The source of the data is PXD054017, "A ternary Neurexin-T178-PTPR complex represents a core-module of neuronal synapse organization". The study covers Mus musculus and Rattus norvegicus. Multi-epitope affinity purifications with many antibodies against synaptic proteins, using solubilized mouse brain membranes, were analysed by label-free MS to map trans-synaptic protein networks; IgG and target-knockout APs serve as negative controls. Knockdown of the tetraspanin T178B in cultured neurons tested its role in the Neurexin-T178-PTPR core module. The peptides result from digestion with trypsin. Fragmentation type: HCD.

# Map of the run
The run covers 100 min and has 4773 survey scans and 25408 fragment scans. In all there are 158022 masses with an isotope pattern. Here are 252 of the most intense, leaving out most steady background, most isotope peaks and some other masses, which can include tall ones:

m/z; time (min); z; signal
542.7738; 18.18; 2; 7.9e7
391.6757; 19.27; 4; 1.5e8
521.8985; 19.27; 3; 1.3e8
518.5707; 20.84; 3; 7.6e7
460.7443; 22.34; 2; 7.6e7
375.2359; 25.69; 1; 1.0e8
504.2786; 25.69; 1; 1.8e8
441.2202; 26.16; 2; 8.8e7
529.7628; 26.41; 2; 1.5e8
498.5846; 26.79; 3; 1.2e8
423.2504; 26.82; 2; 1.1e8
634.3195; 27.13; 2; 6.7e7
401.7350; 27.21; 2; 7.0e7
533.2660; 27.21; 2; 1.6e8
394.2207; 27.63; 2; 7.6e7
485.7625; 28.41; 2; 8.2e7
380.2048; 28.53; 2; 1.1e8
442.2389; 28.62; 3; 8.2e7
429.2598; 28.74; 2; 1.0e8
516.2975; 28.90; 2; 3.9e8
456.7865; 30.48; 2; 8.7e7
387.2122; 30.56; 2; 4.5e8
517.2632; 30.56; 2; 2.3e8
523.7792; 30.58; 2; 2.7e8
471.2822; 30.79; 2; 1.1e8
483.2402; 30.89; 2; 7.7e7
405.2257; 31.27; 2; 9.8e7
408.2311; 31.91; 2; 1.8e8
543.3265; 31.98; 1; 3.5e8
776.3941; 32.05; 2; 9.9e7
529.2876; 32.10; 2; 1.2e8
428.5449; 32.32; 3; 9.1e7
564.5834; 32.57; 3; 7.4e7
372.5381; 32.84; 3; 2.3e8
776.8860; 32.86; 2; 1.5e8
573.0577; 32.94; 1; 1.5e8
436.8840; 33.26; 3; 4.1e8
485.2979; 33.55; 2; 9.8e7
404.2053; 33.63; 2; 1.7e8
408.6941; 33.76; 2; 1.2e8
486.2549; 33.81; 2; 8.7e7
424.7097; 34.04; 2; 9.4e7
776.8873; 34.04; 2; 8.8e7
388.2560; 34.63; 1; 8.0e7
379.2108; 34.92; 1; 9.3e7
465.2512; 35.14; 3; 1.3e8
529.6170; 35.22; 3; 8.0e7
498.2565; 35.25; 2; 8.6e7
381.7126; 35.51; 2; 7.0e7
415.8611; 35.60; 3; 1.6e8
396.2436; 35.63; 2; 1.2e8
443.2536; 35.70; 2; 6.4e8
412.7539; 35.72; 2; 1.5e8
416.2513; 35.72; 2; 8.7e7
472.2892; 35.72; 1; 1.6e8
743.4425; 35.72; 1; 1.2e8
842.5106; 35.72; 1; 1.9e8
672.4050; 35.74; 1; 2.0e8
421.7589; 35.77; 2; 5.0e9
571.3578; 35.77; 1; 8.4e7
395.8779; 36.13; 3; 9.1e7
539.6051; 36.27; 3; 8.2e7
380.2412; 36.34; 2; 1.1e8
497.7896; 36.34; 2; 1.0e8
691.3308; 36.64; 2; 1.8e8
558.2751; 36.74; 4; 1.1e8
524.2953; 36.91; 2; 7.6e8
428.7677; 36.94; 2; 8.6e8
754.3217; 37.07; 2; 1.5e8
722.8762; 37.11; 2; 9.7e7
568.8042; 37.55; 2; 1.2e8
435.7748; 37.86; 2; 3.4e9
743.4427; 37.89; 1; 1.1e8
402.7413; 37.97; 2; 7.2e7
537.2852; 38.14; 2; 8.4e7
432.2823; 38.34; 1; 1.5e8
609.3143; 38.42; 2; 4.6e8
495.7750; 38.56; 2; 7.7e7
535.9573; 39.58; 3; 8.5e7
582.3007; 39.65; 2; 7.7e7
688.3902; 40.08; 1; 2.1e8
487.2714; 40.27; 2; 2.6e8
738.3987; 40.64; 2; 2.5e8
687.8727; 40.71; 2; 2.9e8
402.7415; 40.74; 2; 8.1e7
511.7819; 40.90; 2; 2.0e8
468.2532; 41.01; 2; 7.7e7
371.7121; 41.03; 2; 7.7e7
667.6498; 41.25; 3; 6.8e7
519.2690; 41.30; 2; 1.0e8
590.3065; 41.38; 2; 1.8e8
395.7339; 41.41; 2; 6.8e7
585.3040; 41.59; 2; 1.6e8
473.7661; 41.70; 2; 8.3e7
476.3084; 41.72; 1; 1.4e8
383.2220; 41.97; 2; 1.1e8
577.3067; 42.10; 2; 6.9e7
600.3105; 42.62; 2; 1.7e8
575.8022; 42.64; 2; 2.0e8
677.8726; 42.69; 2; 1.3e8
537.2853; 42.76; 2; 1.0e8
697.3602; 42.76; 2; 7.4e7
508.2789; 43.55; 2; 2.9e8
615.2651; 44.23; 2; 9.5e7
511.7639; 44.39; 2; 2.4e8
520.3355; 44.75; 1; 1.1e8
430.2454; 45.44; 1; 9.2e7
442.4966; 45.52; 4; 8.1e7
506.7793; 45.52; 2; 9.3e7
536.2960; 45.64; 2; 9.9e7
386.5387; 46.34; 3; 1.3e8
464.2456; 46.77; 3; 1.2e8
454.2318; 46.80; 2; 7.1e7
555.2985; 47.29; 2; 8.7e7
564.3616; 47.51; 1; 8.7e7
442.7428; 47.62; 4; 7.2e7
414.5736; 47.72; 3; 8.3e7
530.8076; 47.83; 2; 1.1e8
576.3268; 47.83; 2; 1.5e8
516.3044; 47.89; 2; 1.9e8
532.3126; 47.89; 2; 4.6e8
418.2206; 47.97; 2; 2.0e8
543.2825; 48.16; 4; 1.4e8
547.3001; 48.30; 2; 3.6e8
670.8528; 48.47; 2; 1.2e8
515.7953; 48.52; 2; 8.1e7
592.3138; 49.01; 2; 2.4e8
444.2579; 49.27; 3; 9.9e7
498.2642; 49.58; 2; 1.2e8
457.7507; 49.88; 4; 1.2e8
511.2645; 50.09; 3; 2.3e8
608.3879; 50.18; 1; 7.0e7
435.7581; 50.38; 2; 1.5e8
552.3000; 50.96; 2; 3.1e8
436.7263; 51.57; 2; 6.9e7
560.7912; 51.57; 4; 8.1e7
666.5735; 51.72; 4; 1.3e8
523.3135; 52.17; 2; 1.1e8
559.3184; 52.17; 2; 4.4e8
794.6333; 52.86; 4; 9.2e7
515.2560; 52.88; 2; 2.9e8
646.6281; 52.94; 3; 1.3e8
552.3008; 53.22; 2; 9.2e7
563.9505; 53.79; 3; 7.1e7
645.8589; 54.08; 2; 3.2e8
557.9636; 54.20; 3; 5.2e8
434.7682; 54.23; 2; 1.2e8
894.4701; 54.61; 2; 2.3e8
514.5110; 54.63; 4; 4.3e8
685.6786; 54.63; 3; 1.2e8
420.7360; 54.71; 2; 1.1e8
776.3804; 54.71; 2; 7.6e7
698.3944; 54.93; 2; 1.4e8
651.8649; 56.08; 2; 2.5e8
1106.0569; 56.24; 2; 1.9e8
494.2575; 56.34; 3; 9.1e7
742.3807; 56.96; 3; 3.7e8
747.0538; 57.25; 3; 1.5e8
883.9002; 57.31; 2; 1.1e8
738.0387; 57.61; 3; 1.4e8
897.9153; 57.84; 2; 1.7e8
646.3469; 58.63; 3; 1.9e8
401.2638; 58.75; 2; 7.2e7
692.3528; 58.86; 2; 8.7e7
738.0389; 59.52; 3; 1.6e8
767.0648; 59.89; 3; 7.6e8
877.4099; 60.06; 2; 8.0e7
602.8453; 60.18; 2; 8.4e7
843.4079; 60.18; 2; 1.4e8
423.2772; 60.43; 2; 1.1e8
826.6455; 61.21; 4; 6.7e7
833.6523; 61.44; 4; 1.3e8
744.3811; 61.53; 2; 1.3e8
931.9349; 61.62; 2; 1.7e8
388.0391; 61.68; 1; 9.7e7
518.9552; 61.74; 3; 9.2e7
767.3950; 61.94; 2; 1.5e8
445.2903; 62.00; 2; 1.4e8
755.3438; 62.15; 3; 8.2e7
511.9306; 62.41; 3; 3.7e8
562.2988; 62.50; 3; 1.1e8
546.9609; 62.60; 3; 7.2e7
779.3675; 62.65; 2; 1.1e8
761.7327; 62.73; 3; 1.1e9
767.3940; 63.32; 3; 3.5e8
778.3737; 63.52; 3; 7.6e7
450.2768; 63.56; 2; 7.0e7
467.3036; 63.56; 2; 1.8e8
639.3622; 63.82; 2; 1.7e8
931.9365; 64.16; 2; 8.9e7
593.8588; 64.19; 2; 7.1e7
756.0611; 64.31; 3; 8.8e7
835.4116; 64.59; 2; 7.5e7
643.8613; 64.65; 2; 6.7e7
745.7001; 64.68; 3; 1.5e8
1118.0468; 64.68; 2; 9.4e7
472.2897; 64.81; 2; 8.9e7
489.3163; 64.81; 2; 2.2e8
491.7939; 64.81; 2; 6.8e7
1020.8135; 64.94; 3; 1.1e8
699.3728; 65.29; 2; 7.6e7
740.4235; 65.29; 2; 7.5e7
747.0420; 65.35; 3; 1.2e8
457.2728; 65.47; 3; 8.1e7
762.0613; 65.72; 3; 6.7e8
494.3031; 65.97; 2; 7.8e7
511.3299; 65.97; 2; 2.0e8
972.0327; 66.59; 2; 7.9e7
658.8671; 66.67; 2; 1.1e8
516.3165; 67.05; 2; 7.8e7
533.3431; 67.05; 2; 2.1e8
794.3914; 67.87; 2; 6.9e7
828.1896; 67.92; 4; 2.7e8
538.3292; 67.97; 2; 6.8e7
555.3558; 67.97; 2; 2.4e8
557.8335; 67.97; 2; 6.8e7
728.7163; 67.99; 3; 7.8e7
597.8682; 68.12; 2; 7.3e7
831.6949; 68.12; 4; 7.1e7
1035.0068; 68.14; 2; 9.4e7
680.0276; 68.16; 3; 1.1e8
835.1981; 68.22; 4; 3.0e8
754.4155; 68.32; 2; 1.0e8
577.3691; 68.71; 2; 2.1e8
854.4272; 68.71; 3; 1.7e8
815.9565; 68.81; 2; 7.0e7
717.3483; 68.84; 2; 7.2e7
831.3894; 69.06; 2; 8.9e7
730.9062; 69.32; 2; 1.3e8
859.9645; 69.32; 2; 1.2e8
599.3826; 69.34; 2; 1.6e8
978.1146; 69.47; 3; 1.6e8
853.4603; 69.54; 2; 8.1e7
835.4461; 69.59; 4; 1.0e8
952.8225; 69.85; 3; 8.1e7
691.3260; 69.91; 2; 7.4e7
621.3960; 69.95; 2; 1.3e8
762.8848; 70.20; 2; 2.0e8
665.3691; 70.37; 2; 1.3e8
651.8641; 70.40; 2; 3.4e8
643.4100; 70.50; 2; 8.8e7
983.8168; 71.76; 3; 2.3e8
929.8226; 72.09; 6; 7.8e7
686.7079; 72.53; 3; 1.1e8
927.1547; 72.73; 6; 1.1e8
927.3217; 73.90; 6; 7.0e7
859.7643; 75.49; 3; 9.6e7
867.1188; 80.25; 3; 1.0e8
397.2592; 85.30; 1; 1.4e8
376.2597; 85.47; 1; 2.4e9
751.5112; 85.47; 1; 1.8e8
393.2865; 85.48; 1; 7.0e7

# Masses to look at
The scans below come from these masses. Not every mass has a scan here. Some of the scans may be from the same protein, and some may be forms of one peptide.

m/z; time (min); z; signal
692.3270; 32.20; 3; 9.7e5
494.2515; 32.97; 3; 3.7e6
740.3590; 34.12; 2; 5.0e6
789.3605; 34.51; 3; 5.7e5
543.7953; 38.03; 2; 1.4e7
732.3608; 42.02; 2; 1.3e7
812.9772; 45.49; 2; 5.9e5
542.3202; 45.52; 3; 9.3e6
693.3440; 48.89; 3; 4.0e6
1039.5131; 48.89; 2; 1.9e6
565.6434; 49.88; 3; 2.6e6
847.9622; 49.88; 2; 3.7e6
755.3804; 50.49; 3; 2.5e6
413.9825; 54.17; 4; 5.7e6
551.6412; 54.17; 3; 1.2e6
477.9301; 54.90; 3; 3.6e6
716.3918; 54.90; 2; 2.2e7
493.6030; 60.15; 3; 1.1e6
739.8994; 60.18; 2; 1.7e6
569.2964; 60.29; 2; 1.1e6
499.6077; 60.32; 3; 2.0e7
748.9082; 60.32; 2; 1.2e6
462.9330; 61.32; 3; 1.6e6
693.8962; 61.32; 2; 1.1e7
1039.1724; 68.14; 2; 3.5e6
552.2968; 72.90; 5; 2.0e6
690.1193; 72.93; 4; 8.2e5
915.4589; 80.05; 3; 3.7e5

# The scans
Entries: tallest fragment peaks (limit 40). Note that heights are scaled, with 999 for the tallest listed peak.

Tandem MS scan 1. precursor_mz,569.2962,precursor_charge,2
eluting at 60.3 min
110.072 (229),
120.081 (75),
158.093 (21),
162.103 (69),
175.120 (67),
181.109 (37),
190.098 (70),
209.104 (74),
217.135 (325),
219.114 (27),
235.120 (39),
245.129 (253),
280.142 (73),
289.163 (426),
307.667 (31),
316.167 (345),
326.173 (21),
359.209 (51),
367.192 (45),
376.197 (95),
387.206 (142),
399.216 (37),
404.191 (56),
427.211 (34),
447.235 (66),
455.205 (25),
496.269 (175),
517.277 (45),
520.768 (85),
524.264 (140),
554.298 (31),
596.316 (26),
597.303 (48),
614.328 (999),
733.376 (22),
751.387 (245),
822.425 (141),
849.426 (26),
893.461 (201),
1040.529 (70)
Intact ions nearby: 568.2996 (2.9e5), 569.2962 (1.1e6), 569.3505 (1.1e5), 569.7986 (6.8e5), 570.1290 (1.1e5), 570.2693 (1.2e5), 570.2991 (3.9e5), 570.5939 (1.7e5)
Peak identities: 175.12 [y1]; 289.16 [y3]; 404.19 [y4]; 517.28 [y5]; 614.33 [y6]; 307.67 [y6 2+]; 751.39 [y7]; 376.20 [y7 2+]; 822.43 [y8]; 893.46 [y9]; 447.24 [y9 2+]; 1040.53 [y10]; 520.77 [y10 2+]; 245.13 [b2]; 316.17 [b3]; 387.21 [b4]; 524.26 [b5]; 849.43 [b8]; 158.09 [y1-NH3]; 596.32 [y6-H2O]; 597.30 [y6-NH3]; 733.38 [y7-H2O]; 367.19 [y7-H2O 2+]; 217.14 [a2]; 359.21 [a4]; 496.27 [a5]; 181.11 [internal AH-CO]; 209.10 [internal AH]; 219.11 [internal FA]; 235.12 [internal HP]; 280.14 [internal AAH]; 326.17 [internal PLD]; 427.21 [internal FAAH]; 110.07 [immonium H]; 120.08 [immonium F]
Possible peptides:
#1 PFAAHPLDGGR [very high]
Protein: Transmembrane protein 132A (Tmem132a, Q80WF4, Rattus norvegicus)

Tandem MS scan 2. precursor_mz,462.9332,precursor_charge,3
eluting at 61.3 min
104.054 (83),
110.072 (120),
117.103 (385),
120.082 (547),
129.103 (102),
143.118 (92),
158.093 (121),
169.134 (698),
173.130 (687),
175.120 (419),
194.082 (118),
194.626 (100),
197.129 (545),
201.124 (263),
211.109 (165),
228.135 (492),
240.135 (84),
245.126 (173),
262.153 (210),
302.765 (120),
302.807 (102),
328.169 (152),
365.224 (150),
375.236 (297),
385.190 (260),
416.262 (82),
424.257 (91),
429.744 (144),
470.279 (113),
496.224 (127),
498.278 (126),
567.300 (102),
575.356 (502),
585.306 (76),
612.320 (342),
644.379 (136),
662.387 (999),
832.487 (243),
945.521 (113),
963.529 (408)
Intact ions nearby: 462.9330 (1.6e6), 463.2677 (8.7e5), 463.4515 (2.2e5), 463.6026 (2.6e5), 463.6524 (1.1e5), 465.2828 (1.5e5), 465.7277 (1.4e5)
Peak identities: 175.12 [y1]; 262.15 [y2]; 375.24 [y3]; 575.36 [y5]; 662.39 [y6]; 832.49 [y8]; 963.53 [y9]; 228.14 [b2]; 424.26 [b4]; 612.32 [b6]; 158.09 [y1-NH3]; 245.13 [y2-NH3]; 644.38 [y6-H2O]; 945.52 [y9-H2O]; 211.11 [b2-NH3]; 169.13 [internal PV-CO]; 173.13 [internal IS-CO]; 197.13 [internal PV]; 201.12 [internal IS]; 328.17 [internal PVM]; 385.19 [internal PVMG]; 498.28 [internal PVMGI]; 585.31 [internal PVMGIS]; 104.05 [immonium M]
Possible peptides:
#1 VQPVMGISLSLSR [very high]
Protein: Transmembrane protein 132A (Tmem132a, Q80WF4, Rattus norvegicus)

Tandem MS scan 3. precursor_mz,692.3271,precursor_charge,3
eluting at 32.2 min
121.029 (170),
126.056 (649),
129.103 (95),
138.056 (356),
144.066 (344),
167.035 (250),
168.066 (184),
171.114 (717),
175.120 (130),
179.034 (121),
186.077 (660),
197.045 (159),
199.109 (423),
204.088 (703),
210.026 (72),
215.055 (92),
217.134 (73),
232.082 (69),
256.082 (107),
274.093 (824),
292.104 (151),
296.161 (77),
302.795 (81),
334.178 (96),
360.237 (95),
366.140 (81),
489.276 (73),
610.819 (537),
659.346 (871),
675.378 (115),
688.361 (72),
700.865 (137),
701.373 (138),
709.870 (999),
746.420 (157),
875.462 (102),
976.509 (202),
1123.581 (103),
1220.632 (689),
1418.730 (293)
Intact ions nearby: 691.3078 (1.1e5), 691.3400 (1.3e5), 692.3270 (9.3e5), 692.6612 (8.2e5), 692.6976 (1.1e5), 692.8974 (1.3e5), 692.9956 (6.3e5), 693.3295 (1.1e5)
Peak identities: 175.12 [y1]; 360.24 [y3]; 489.28 [y4]; 675.38 [y6]; 746.42 [y7]; 875.46 [y8]; 976.51 [y9]; 1123.58 [y10]; 1220.63 [y11]; 610.82 [y11 2+]; 659.35 [y12 2+]; 199.11 [b2]; 296.16 [b3]; 171.11 [a2]; 138.06 [oxonium HexNAc fragment]; 144.07 [oxonium HexNAc fragment]; 168.07 [oxonium HexNAc-2H2O]; 186.08 [oxonium HexNAc-H2O]; 204.09 [oxonium HexNAc]; 274.09 [oxonium NeuAc-H2O]; 292.10 [oxonium NeuAc]; 366.14 [oxonium HexHexNAc]; 709.87 [Y0 2+]; 1418.73 [Y0]
Possible peptides:
#1 TPPFTEASVEGKR plus O-linked sugar of composition HexNAc1Hex1NeuAc1 (+656.228 Da), site not determined [high]
Protein: Transmembrane protein 132A (Tmem132a, Q80WF4, Rattus norvegicus)

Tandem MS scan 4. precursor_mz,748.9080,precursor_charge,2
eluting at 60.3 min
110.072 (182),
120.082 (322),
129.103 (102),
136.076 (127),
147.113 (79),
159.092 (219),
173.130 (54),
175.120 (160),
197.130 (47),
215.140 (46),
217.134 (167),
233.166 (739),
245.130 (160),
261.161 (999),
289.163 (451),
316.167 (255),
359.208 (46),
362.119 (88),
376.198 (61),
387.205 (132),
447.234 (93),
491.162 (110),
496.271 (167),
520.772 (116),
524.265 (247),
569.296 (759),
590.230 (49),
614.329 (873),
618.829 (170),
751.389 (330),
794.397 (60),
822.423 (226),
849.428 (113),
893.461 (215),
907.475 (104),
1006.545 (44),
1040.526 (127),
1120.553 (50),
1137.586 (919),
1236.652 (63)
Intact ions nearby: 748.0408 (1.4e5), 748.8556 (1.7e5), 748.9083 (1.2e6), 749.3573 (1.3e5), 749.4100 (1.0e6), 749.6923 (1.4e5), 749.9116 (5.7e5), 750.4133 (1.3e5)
Compared with scan 1, this peptide measures about 359.22 Da heavier. The two peak together, so the shorter may have broken off the longer in the ion source. Recurring here: scan 1's y6, y7, y7 2+, y8, y9, y9 2+, y10 and y10 2+.
Peak identities: 175.12 [y1]; 289.16 [y3]; 614.33 [y6]; 751.39 [y7]; 376.20 [y7 2+]; 822.42 [y8]; 893.46 [y9]; 447.23 [y9 2+]; 1040.53 [y10]; 520.77 [y10 2+]; 1137.59 [y11]; 569.30 [y11 2+]; 1236.65 [y12]; 618.83 [y12 2+]; 261.16 [b2]; 1120.55 [y11-NH3]; 233.17 [a2]; 197.13 [internal VP]; 217.13 [internal PF-CO]; 245.13 [internal PF]; 316.17 [internal PFA]; 387.21 [internal PFAA]; 524.27 [internal PFAAH]; 110.07 [immonium H]; 120.08 [immonium F]
Possible peptides:
#1 FLVPFAAHPLDGGR [very high]
Protein: Transmembrane protein 132A (Tmem132a, Q80WF4, Rattus norvegicus)

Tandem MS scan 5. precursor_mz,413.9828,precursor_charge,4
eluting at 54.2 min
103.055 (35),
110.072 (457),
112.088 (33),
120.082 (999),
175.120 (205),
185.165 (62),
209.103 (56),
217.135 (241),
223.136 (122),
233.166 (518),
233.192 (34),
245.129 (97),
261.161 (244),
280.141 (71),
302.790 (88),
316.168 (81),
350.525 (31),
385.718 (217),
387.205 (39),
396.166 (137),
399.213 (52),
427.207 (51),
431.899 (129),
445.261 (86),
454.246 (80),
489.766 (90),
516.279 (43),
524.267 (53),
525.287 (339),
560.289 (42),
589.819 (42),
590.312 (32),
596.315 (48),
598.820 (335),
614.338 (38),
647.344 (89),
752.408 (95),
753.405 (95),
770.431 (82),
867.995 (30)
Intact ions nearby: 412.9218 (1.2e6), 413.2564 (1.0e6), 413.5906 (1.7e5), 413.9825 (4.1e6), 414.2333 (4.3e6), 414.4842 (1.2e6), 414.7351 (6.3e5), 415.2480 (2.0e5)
Against scan 4, this peptide measures about 156.10 Da heavier. Recurring here: scan 4's b2 and y1. Moved by the same mass, divided by the ion's charge: scan 4's y3 to 445.26 (y4 here), y6 to 770.43 (y7 here), y7 2+ to 454.25 (y8 2+ here), y9 2+ to 525.29 (y10 2+ here), y10 2+ to 598.82 (y11 2+ here).
Peak identities: 175.12 [y1]; 445.26 [y4]; 223.14 [y4 2+]; 560.29 [y5]; 770.43 [y7]; 385.72 [y7 2+]; 454.25 [y8 2+]; 489.77 [y9 2+]; 525.29 [y10 2+]; 350.53 [y10 3+]; 598.82 [y11 2+]; 647.34 [y12 2+]; 431.90 [y12 3+]; 261.16 [b2]; 752.41 [y7-H2O]; 753.41 [y7-NH3]; 516.28 [y10-H2O 2+]; 589.82 [y11-H2O 2+]; 590.31 [y11-NH3 2+]; 233.17 [a2]; 209.10 [internal AH]; 217.14 [internal PF-CO]; 245.13 [internal PF]; 280.14 [internal AAH]; 316.17 [internal PFA]; 387.21 [internal PFAA]; 427.21 [internal FAAH]; 524.27 [internal PFAAH]; 596.32 [internal PLDGGR]; 110.07 [immonium H]; 112.09 [immonium R-NH3]; 120.08 [immonium F]
Possible peptides:
#1 FLVPFAAHPLDGGRR [very high]
Protein: Transmembrane protein 132A (Tmem132a, Q80WF4, Rattus norvegicus)

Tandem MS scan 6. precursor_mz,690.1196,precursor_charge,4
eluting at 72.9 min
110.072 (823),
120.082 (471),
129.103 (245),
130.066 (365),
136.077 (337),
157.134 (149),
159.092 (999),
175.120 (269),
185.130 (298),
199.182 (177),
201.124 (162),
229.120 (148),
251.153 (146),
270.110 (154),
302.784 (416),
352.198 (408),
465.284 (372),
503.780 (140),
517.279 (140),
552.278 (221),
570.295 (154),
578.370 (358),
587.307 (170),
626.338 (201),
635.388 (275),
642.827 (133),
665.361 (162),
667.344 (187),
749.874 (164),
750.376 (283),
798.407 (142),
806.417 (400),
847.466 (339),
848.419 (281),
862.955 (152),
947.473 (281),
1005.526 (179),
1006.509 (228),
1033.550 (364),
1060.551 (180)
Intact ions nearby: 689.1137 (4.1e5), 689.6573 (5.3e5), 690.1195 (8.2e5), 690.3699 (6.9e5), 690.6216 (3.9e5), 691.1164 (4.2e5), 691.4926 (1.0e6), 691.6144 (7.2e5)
Peak identities: 947.47 [y9]; 1060.55 [y10]; 642.83 [y12 2+]; 749.87 [y14 2+]; 806.42 [y15 2+]; 862.96 [y16 2+]; 352.20 [b3]; 465.28 [b4]; 578.37 [b5]; 635.39 [b6]; 847.47 [b8]; 1033.55 [b9]; 517.28 [b9 2+]; 201.12 [internal LD-CO]; 229.12 [internal LD]; 251.15 [internal HL]; 270.11 [internal GPD]; 110.07 [immonium H]; 159.09 [immonium W]; 750.38 [y14 2+ 13C]
Possible peptides:
#1 LTHLLGPDWLLDVSHLVAAHAHVQD [high]
Protein: Transmembrane protein 132A (Tmem132a, Q80WF4, Rattus norvegicus)

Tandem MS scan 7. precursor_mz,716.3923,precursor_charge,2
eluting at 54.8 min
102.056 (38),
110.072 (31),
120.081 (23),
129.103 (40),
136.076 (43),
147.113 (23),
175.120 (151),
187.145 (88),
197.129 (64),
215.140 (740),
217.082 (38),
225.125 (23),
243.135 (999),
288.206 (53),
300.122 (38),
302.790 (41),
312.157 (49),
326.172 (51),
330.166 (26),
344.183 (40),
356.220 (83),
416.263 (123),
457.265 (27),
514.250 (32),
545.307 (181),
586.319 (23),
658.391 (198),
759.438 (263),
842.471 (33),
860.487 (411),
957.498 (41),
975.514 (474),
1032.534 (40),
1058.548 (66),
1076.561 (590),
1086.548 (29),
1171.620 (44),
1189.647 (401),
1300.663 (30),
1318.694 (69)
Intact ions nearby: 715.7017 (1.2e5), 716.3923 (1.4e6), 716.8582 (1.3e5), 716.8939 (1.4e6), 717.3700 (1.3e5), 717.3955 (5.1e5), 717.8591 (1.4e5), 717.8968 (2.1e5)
Peak identities: 175.12 [y1]; 288.21 [y2]; 416.26 [y3]; 545.31 [y4]; 658.39 [y5]; 759.44 [y6]; 860.49 [y7]; 975.51 [y8]; 1076.56 [y9]; 1189.65 [y10]; 1318.69 [y11]; 243.14 [b2]; 356.22 [b3]; 457.27 [b4]; 842.47 [y7-H2O]; 957.50 [y8-H2O]; 1058.55 [y9-H2O]; 586.32 [y10-H2O 2+]; 225.13 [b2-H2O]; 215.14 [a2]; 217.08 [internal TD]; 312.16 [internal LTD-H2O]; 326.17 [internal ELT-H2O]; 330.17 [internal LTD]; 344.18 [internal ELT]; 102.06 [immonium E]
Possible peptides:
#1 IELTDTTLEQIR [very high]
Protein: Transmembrane protein 132A (Tmem132a, Q80WF4, Rattus norvegicus)

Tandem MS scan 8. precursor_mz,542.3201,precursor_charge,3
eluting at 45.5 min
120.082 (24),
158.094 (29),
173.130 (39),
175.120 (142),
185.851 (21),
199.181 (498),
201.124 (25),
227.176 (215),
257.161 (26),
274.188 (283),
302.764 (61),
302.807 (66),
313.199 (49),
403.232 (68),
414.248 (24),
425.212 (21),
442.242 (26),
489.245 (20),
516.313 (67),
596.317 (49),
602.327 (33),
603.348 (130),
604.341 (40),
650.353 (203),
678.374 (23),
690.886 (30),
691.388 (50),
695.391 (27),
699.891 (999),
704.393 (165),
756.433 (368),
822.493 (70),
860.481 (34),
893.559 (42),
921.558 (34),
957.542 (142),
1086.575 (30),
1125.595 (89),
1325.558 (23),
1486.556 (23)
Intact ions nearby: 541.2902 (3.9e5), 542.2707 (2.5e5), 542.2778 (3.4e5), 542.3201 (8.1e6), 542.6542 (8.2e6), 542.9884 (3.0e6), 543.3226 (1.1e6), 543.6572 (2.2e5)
Peak identities: 175.12 [y1]; 274.19 [y2]; 403.23 [y3]; 516.31 [y4]; 603.35 [y5]; 704.39 [y6]; 860.48 [y8]; 957.54 [y9]; 1086.58 [y10]; 650.35 [y12 2+]; 699.89 [y13 2+]; 756.43 [y14 2+]; 227.18 [b2]; 822.49 [b8]; 921.56 [b9]; 158.09 [y1-NH3]; 257.16 [y2-NH3]; 690.89 [y13-H2O 2+]; 691.39 [y13-NH3 2+]; 199.18 [a2]; 893.56 [a9]; 173.13 [internal VT-CO]; 201.12 [internal VT]; 313.20 [internal VGR]; 442.24 [internal VGRE]
Possible peptides:
#1 ILVGREPGVTSIEVR [very high]
Protein: Transmembrane protein 132A (Tmem132a, Q80WF4, Rattus norvegicus)

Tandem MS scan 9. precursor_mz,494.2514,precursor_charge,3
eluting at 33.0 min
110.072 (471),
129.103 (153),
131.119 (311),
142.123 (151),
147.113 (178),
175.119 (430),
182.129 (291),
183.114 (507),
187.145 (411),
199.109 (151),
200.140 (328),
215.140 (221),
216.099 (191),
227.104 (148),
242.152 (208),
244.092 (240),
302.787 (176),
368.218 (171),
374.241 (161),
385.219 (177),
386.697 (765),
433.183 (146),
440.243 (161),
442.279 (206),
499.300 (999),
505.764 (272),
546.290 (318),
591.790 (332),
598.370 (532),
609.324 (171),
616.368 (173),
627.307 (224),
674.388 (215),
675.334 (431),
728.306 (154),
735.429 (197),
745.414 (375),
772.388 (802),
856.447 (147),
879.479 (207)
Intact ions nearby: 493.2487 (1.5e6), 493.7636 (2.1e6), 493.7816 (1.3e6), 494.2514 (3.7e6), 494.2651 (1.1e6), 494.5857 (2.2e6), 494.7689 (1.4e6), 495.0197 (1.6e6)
Peak identities: 175.12 [y1]; 442.28 [y4]; 499.30 [y5]; 598.37 [y6]; 735.43 [y7]; 368.22 [y7 2+]; 879.48 [y9]; 440.24 [y9 2+]; 505.76 [y10 2+]; 591.79 [y12 2+]; 627.31 [y13 2+]; 728.31 [b8-H2O]; 433.18 [b9-H2O 2+]; 200.14 [a2]; 244.09 [internal AGD]; 110.07 [immonium H]
Possible peptides:
#1 QVAGDMGSHVGPGIR [very high]
Protein: Transmembrane protein 132A (Tmem132a, Q80WF4, Rattus norvegicus)

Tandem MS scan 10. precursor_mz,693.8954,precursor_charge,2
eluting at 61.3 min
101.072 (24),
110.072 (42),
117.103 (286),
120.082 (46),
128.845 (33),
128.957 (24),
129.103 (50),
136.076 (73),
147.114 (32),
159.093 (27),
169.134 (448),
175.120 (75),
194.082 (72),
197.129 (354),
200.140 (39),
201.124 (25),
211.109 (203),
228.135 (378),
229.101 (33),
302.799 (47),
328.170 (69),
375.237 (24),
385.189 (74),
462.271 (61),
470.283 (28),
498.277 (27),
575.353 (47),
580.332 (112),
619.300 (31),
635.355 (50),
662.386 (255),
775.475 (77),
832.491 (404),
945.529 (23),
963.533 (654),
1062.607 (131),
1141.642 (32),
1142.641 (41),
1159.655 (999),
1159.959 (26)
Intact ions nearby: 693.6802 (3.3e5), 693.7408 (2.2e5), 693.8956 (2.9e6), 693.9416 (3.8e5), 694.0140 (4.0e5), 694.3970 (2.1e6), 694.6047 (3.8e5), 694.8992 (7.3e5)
The same neutral mass as scan 2, at another charge and at about the same time. Recurring here: that scan's b2, y1, y3, y5, y6, y8 and y9.
Peak identities: 175.12 [y1]; 375.24 [y3]; 462.27 [y4]; 575.35 [y5]; 662.39 [y6]; 775.48 [y7]; 832.49 [y8]; 963.53 [y9]; 1062.61 [y10]; 1159.66 [y11]; 580.33 [y11 2+]; 228.14 [b2]; 945.53 [y9-H2O]; 1141.64 [y11-H2O]; 1142.64 [y11-NH3]; 635.36 [y12-H2O 2+]; 211.11 [b2-NH3]; 200.14 [a2]; 169.13 [internal PV-CO]; 197.13 [internal PV]; 201.12 [internal IS]; 328.17 [internal PVM]; 385.19 [internal PVMG]; 498.28 [internal PVMGI]; 101.07 [immonium Q]
Possible peptides:
#1 VQPVMGISLSLSR [very high]
Protein: Transmembrane protein 132A (Tmem132a, Q80WF4, Rattus norvegicus)

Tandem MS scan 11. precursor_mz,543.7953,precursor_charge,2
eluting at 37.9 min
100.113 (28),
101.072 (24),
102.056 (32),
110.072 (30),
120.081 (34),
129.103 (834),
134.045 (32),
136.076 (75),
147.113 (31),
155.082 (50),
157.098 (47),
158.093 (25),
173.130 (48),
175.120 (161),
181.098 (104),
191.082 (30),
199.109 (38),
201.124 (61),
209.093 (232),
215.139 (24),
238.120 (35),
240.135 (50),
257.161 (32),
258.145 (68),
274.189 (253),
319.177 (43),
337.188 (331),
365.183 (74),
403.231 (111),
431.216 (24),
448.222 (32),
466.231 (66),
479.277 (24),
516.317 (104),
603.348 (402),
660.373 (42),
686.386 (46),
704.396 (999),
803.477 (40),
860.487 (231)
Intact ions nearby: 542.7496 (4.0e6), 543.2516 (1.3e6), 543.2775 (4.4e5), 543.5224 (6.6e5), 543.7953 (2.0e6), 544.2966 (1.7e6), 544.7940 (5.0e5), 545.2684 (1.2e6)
Compared with scan 8, this peptide measures about 538.36 Da lighter. Recurring here: scan 8's y1, y2, y3, y4, y5, y6 and y8.
Peak identities: 175.12 [y1]; 274.19 [y2]; 403.23 [y3]; 516.32 [y4]; 603.35 [y5]; 704.40 [y6]; 860.49 [y8]; 479.28 [y9 2+]; 158.09 [y1-NH3]; 257.16 [y2-NH3]; 686.39 [y6-H2O]; 209.09 [b2-H2O]; 365.18 [b4-H2O]; 466.23 [b5-H2O]; 102.06 [a1]; 199.11 [a2]; 129.10 [internal GV-CO]; 155.08 [internal PG]; 157.10 [internal GV]; 173.13 [internal VT-CO]; 201.12 [internal VT]; 240.14 [internal GVT-H2O]; 258.15 [internal GVT]; 431.22 [internal TSIE]
Possible peptides:
#1 EPGVTSIEVR [very high]
Protein: Transmembrane protein 132A (Tmem132a, Q80WF4, Rattus norvegicus)

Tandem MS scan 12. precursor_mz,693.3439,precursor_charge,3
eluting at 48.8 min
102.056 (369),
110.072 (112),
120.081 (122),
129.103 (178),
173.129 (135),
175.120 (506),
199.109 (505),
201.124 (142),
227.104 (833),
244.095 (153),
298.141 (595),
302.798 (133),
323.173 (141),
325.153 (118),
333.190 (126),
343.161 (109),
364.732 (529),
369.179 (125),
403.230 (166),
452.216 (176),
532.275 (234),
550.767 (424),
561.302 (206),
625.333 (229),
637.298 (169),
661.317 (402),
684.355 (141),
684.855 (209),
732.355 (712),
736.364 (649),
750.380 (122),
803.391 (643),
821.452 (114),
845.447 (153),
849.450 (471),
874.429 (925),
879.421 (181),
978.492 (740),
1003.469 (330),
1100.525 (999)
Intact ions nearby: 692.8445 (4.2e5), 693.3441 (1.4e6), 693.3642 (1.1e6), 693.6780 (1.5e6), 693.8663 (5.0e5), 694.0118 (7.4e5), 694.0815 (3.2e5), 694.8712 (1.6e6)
Peak identities: 175.12 [y1]; 403.23 [y3]; 532.28 [y4]; 661.32 [y5]; 732.36 [y6]; 803.39 [y7]; 874.43 [y8]; 1003.47 [y9]; 1100.53 [y10]; 550.77 [y10 2+]; 736.36 [b8]; 849.45 [b9]; 978.49 [b10]; 333.19 [b4-H2O]; 821.45 [a9]; 199.11 [internal EP-CO]; 227.10 [internal EP]; 298.14 [internal PAE]; 323.17 [internal PGPA]; 343.16 [internal EAAA]; 369.18 [internal PEAA]; 452.22 [internal PGPAE]; 102.06 [immonium E]
Possible peptides:
#1 VPGPAEGQLEPEAAAEEVER [very high]
Protein: Transmembrane protein 132A (Tmem132a, Q80WF4, Rattus norvegicus)

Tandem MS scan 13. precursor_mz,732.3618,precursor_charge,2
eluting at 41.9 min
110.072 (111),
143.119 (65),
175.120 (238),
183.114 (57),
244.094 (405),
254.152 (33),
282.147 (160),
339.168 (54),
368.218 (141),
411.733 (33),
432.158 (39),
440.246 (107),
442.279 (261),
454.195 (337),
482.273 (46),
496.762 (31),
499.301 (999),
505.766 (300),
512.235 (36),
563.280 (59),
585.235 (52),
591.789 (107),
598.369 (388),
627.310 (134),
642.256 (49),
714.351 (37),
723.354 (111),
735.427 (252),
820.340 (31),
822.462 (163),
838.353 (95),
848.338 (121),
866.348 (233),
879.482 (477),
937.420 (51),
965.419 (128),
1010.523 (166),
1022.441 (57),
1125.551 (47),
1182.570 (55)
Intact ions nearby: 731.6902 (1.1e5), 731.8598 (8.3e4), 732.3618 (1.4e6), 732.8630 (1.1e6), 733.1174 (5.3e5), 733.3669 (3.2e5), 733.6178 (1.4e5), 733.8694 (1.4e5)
Compared with scan 9, the neutral mass is about 17.02 Da lighter. Shared peaks include that scan's y6, y7, y7 2+, y9, y9 2+, y10 2+, y12 2+ and y13 2+.
Peak identities: 175.12 [y1]; 442.28 [y4]; 499.30 [y5]; 598.37 [y6]; 735.43 [y7]; 368.22 [y7 2+]; 822.46 [y8]; 411.73 [y8 2+]; 879.48 [y9]; 440.25 [y9 2+]; 1010.52 [y10]; 505.77 [y10 2+]; 1125.55 [y11]; 563.28 [y11 2+]; 1182.57 [y12]; 591.79 [y12 2+]; 627.31 [y13 2+]; 282.15 [b3]; 339.17 [b4]; 454.20 [b5]; 585.24 [b6]; 642.26 [b7]; 866.35 [b9]; 965.42 [b10]; 1022.44 [b11]; 482.27 [y5-NH3]; 496.76 [y10-H2O 2+]; 848.34 [b9-H2O]; 183.11 [a2]; 254.15 [a3]; 838.35 [a9]; 937.42 [a10]; 723.35 [prec-H2O 2+]; 244.09 [internal AGD]; 110.07 [immonium H]
Possible peptides:
#1 [Gln->pyro-Glu]-QVAGDMGSHVGPGIR [very high]
Protein: Transmembrane protein 132A (Tmem132a, Q80WF4, Rattus norvegicus)

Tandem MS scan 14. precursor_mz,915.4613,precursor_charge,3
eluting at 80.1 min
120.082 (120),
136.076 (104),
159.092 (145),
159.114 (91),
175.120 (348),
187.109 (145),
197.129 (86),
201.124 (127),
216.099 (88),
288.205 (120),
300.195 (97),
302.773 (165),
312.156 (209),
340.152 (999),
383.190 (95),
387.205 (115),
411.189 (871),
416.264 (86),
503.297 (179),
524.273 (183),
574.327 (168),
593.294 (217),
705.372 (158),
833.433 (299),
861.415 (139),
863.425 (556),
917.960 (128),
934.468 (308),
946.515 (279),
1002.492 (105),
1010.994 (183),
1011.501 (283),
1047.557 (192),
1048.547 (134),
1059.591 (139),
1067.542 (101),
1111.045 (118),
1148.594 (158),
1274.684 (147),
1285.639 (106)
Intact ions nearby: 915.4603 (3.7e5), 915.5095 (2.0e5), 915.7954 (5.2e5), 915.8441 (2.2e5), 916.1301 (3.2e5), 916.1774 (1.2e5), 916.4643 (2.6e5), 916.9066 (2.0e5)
Peak identities: 175.12 [y1]; 863.43 [y7]; 934.47 [y8]; 1047.56 [y9]; 1148.59 [y10]; 1285.64 [y11]; 861.42 [y15 2+]; 917.96 [y16 2+]; 1010.99 [y17 2+]; 1067.54 [y18 2+]; 1111.05 [y19 2+]; 340.15 [b3]; 411.19 [b4]; 524.27 [b5]; 1002.49 [y17-NH3 2+]; 593.29 [b6-H2O]; 312.16 [a3]; 201.12 [internal LS]; 387.21 [internal SLW]; 120.08 [immonium F]; 136.08 [immonium Y]; 159.09 [immonium W]; 1011.50 [y17 2+ 13C]
Possible peptides:
#1 [Gln->pyro-Glu]-QEVALSLWLSFSDHTLAPAELYDR [very high]
Protein: Transmembrane protein 132A (Tmem132a, Q80WF4, Rattus norvegicus)

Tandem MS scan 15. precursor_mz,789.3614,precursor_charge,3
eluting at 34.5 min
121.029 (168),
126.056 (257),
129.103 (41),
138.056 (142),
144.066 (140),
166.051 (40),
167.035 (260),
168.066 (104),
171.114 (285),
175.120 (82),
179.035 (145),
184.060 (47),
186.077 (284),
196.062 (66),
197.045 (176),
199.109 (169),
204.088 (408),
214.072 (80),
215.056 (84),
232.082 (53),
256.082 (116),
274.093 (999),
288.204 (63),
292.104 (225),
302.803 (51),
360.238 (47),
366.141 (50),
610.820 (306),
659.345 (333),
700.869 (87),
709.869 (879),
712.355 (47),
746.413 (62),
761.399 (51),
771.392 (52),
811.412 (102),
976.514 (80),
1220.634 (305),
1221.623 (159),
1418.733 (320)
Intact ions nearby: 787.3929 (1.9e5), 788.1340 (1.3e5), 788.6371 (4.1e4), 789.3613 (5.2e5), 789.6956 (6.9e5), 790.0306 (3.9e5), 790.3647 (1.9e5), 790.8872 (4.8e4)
Peak identities: 175.12 [y1]; 360.24 [y3]; 746.41 [y7]; 976.51 [y9]; 1220.63 [y11]; 610.82 [y11 2+]; 659.35 [y12 2+]; 199.11 [b2]; 171.11 [a2]; 138.06 [oxonium HexNAc fragment]; 144.07 [oxonium HexNAc fragment]; 168.07 [oxonium HexNAc-2H2O]; 186.08 [oxonium HexNAc-H2O]; 204.09 [oxonium HexNAc]; 274.09 [oxonium NeuAc-H2O]; 292.10 [oxonium NeuAc]; 366.14 [oxonium HexHexNAc]; 709.87 [Y0 2+]; 811.41 [Y1 2+]; 1418.73 [Y0]
Possible peptides:
#1 TPPFTEASVEGKR with O-linked sugar of composition HexNAc1Hex1NeuAc2 (+947.323 Da); the site is not settled [high]
Protein: Transmembrane protein 132A (Tmem132a, Q80WF4, Rattus norvegicus)

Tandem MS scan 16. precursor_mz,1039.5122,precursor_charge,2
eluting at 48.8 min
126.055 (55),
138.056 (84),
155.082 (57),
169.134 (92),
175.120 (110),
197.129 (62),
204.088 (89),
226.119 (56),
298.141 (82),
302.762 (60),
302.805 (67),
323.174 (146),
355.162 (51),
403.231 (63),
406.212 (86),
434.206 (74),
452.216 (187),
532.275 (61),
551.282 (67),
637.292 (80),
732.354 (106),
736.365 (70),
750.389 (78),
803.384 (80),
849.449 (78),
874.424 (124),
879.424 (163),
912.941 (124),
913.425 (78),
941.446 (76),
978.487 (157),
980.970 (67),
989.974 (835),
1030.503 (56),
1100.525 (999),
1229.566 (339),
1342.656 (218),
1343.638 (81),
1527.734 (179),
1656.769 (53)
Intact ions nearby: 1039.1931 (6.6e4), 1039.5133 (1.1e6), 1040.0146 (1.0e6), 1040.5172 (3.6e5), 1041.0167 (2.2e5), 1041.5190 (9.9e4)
The same neutral mass as scan 12, in a different charge state and at about the same time. Recurring here: scan 12's b10, y1, y3, y4, y6, y7, y8 and y10.
Peak identities: 175.12 [y1]; 403.23 [y3]; 532.28 [y4]; 732.35 [y6]; 803.38 [y7]; 874.42 [y8]; 1100.53 [y10]; 1229.57 [y11]; 1342.66 [y12]; 1527.73 [y14]; 1656.77 [y15]; 912.94 [y17 2+]; 941.45 [y18 2+]; 989.97 [y19 2+]; 197.13 [b2]; 551.28 [b6]; 736.37 [b8]; 849.45 [b9]; 978.49 [b10]; 980.97 [y19-H2O 2+]; 169.13 [a2]; 1030.50 [prec-H2O 2+]; 155.08 [internal PG]; 226.12 [internal GPA]; 298.14 [internal PAE]; 323.17 [internal PGPA]; 355.16 [internal GPAE]; 452.22 [internal PGPAE]
Possible peptides:
#1 VPGPAEGQLEPEAAAEEVER [very high]
Protein: Transmembrane protein 132A (Tmem132a, Q80WF4, Rattus norvegicus)

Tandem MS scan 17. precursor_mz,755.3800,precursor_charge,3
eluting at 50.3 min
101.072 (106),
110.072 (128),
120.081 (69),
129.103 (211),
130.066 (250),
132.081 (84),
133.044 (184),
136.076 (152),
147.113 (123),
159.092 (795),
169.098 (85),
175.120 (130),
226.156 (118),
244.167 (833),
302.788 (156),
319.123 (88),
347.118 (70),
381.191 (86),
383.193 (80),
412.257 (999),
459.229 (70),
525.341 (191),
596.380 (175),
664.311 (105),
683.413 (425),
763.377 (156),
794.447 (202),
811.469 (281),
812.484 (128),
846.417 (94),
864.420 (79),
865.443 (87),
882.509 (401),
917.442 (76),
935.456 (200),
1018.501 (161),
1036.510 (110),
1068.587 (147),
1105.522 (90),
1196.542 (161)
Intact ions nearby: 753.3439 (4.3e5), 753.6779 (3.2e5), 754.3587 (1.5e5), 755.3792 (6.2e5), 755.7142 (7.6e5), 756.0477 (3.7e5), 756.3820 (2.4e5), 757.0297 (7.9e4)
Peak identities: 147.11 [y1]; 244.17 [y2]; 412.26 [y4]; 525.34 [y5]; 596.38 [y6]; 683.41 [y7]; 811.47 [y8]; 882.51 [y9]; 1068.59 [y10]; 865.44 [y16 2+]; 381.19 [b4]; 664.31 [b7]; 763.38 [b8]; 864.42 [b9]; 935.46 [b10]; 1036.51 [b11]; 1196.54 [b12]; 226.16 [y2-H2O]; 794.45 [y8-NH3]; 846.42 [b9-H2O]; 917.44 [b10-H2O]; 459.23 [b10-H2O 2+]; 1018.50 [b11-H2O]; 129.10 [a2]; 169.10 [internal PA]; 319.12 [internal C[Carbamidomethyl]W-CO]; 347.12 [internal C[Carbamidomethyl]W]; 383.19 [internal PGEV]; 101.07 [immonium Q]; 110.07 [immonium H]; 133.04 [immonium C(cam)]; 159.09 [immonium W]
Possible peptides:
#1 GVSHPGEVTATC[Carbamidomethyl]WAQSALPAPK [very high]
Protein: Transmembrane protein 132A (Tmem132a, Q80WF4, Rattus norvegicus)

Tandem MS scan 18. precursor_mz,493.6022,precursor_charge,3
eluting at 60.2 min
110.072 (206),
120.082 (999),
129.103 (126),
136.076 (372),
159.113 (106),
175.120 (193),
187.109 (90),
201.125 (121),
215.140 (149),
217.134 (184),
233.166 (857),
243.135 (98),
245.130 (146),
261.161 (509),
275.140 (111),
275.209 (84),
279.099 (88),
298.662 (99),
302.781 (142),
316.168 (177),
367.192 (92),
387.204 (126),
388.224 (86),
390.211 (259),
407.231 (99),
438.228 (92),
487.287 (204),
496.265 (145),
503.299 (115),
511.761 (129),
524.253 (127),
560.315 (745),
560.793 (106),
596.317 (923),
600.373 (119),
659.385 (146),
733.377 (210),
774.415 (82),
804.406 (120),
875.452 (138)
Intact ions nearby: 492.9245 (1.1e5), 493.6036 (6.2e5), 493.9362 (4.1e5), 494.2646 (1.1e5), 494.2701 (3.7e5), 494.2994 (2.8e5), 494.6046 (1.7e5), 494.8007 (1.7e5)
Compared with scan 4, the neutral mass is about 18.02 Da lighter. Shared peaks include that scan's b2 and y1. Moved by the same mass, divided by the ion's charge: that scan's y6 to 596.32, y7 to 733.38, y7 2+ to 367.19, y8 to 804.41, y9 to 875.45.
Peak identities: 175.12 [y1]; 596.32 [y6]; 298.66 [y6 2+]; 733.38 [y7]; 367.19 [y7 2+]; 804.41 [y8]; 875.45 [y9]; 438.23 [y9 2+]; 511.76 [y10 2+]; 261.16 [b2]; 233.17 [a2]; 217.13 [internal PF-CO]; 245.13 [internal PF]; 316.17 [internal PFA]; 387.20 [internal PFAA]; 110.07 [immonium H]; 120.08 [immonium F]
Possible peptides:
#1 FLVPFAAHPLD[Dehydrated]GGR [high]
Protein: Transmembrane protein 132A (Tmem132a, Q80WF4, Rattus norvegicus)

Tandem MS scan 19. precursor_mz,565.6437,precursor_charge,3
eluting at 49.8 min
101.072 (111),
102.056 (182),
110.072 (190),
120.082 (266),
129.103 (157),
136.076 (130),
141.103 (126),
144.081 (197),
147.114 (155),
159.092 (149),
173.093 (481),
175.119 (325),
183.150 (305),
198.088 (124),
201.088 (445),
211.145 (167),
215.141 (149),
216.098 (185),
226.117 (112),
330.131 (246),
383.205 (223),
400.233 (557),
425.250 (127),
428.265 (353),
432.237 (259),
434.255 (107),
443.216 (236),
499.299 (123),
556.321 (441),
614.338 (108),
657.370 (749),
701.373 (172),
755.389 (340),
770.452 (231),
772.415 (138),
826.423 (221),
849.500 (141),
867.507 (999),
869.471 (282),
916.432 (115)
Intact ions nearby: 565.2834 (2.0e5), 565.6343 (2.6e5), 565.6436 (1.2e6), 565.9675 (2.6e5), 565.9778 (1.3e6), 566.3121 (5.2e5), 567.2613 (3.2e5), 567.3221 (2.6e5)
Peak identities: 175.12 [y1]; 400.23 [y3]; 499.30 [y4]; 556.32 [y5]; 657.37 [y6]; 770.45 [y7]; 867.51 [y8]; 434.26 [y8 2+]; 201.09 [b2]; 330.13 [b3]; 443.22 [b4]; 383.21 [y3-NH3]; 849.50 [y8-H2O]; 425.25 [y8-H2O 2+]; 173.09 [a2]; 183.15 [internal PL-CO]; 198.09 [internal NT-H2O]; 211.15 [internal PL]; 215.14 [internal LT]; 216.10 [internal NT]; 226.12 [internal PQ]; 101.07 [immonium Q]; 102.06 [immonium E]
Possible peptides:
#1 AEELVNTAPLTGVPQR [very high]
Protein: Transmembrane protein 132A (Tmem132a, Q80WF4, Rattus norvegicus)

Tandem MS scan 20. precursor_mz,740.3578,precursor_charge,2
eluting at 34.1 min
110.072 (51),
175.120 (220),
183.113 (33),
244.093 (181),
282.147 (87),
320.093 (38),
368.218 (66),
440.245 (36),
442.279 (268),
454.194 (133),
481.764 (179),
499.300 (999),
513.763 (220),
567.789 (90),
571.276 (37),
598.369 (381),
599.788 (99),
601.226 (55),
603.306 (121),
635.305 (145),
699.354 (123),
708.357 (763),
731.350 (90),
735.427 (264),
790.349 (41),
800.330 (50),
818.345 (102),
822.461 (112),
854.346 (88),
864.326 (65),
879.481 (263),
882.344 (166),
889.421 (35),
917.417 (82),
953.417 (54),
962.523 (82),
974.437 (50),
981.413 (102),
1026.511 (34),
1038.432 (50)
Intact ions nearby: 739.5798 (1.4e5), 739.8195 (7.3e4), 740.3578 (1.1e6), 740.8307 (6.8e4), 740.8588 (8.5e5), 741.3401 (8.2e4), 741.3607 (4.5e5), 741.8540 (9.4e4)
Compared with scan 13, this peptide measures about 15.99 Da heavier. Shared peaks include that scan's y4, y5, y6, y7, y7 2+, y8, y9 and y9 2+. Shifted by that mass: that scan's b6 to 601.23, b9 to 882.34, b10 to 981.41, b11 to 1038.43, y10 to 1026.51.
Peak identities: 175.12 [y1]; 442.28 [y4]; 499.30 [y5]; 598.37 [y6]; 735.43 [y7]; 368.22 [y7 2+]; 822.46 [y8]; 879.48 [y9]; 440.25 [y9 2+]; 1026.51 [y10]; 513.76 [y10 2+]; 571.28 [y11 2+]; 599.79 [y12 2+]; 635.31 [y13 2+]; 282.15 [b3]; 454.19 [b5]; 601.23 [b6]; 882.34 [b9]; 981.41 [b10]; 1038.43 [b11]; 962.52 [y10-CH4SO]; 481.76 [y10-CH4SO 2+]; 567.79 [y12-CH4SO 2+]; 603.31 [y13-CH4SO 2+]; 818.35 [b9-CH4SO]; 864.33 [b9-H2O]; 917.42 [b10-CH4SO]; 974.44 [b11-CH4SO]; 183.11 [a2]; 854.35 [a9]; 953.42 [a10]; 708.36 [prec-CH4SO 2+]; 731.35 [prec-H2O 2+]; 244.09 [internal AGD]; 320.09 [internal GDM[Oxidation]]; 110.07 [immonium H]
Possible peptides:
#1 [Gln->pyro-Glu]-QVAGDM[Oxidation]GSHVGPGIR [very high]
Protein: Transmembrane protein 132A (Tmem132a, Q80WF4, Rattus norvegicus)

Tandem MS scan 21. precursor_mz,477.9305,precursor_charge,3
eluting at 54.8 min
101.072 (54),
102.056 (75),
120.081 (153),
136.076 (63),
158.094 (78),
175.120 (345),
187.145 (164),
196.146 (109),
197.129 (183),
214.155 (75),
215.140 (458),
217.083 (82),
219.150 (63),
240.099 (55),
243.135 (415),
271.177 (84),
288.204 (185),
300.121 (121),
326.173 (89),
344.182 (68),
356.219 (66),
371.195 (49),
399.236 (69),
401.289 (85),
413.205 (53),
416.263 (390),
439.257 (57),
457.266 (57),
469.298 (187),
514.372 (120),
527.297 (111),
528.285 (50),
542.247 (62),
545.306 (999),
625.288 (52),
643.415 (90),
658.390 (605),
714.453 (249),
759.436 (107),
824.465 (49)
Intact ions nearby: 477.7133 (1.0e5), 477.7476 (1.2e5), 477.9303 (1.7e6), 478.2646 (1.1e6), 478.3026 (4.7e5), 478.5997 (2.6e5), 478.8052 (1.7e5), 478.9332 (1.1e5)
The same neutral mass as scan 7, in a different charge state and at about the same time. Shared peaks include scan 7's b3, b4, y1, y2, y3, y4, y5 and y6.
Peak identities: 175.12 [y1]; 288.20 [y2]; 416.26 [y3]; 545.31 [y4]; 658.39 [y5]; 759.44 [y6]; 243.14 [b2]; 356.22 [b3]; 457.27 [b4]; 158.09 [y1-NH3]; 271.18 [y2-NH3]; 399.24 [y3-NH3]; 527.30 [y4-H2O]; 528.29 [y4-NH3]; 439.26 [b4-H2O]; 215.14 [a2]; 217.08 [internal TD]; 326.17 [internal ELT-H2O]; 344.18 [internal ELT]; 371.20 [internal LEQ]; 101.07 [immonium Q]; 102.06 [immonium E]
Possible peptides:
#1 IELTDTTLEQIR [very high]
Protein: Transmembrane protein 132A (Tmem132a, Q80WF4, Rattus norvegicus)

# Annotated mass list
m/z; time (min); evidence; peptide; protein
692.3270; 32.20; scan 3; TPPFTEASVEGKR plus O-linked sugar of composition HexNAc1Hex1NeuAc1 (+656.228 Da), site not determined; Tmem132a
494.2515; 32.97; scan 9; QVAGDMGSHVGPGIR; Tmem132a
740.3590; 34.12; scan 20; [Gln->pyro-Glu]-QVAGDM[Oxidation]GSHVGPGIR; Tmem132a
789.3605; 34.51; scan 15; TPPFTEASVEGKR and O-linked sugar of composition HexNAc1Hex1NeuAc2 (+947.323 Da), position not fixed by the fragments; Tmem132a
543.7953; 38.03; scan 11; EPGVTSIEVR; Tmem132a
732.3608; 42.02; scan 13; [Gln->pyro-Glu]-QVAGDMGSHVGPGIR; Tmem132a
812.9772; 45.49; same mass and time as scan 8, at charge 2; ILVGREPGVTSIEVR; Tmem132a
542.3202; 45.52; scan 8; ILVGREPGVTSIEVR; Tmem132a
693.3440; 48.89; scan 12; VPGPAEGQLEPEAAAEEVER; Tmem132a
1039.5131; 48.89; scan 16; VPGPAEGQLEPEAAAEEVER; Tmem132a
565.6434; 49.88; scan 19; AEELVNTAPLTGVPQR; Tmem132a
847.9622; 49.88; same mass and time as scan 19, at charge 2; AEELVNTAPLTGVPQR; Tmem132a
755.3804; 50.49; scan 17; GVSHPGEVTATC[Carbamidomethyl]WAQSALPAPK; Tmem132a
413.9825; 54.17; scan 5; FLVPFAAHPLDGGRR; Tmem132a
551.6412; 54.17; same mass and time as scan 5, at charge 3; FLVPFAAHPLDGGRR; Tmem132a
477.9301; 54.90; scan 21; IELTDTTLEQIR; Tmem132a
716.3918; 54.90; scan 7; IELTDTTLEQIR; Tmem132a
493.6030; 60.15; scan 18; FLVPFAAHPLD[Dehydrated]GGR; Tmem132a
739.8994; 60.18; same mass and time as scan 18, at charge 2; FLVPFAAHPLD[Dehydrated]GGR; Tmem132a
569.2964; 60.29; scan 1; PFAAHPLDGGR; Tmem132a
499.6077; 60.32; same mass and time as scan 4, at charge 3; FLVPFAAHPLDGGR; Tmem132a
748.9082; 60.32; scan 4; FLVPFAAHPLDGGR; Tmem132a
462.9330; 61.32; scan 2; VQPVMGISLSLSR; Tmem132a
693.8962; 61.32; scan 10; VQPVMGISLSLSR; Tmem132a
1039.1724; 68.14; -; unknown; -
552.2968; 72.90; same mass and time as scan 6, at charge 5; LTHLLGPDWLLDVSHLVAAHAHVQD; Tmem132a
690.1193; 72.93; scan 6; LTHLLGPDWLLDVSHLVAAHAHVQD; Tmem132a
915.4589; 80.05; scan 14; [Gln->pyro-Glu]-QEVALSLWLSFSDHTLAPAELYDR; Tmem132a

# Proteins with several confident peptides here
- Scans 1, 2, 3, 4, 5, 6, 7, 8, 9, 10, 11, 12, 13, 14, 15, 16, 17, 18, 19, 20 and 21: 14 peptides of Transmembrane protein 132A (Tmem132a, Q80WF4, Rattus norvegicus). These scans cover residues 401-416, 495-506, 510-529, 545-584, 595-609, 636-694 and 778-805 of its 1021 residues.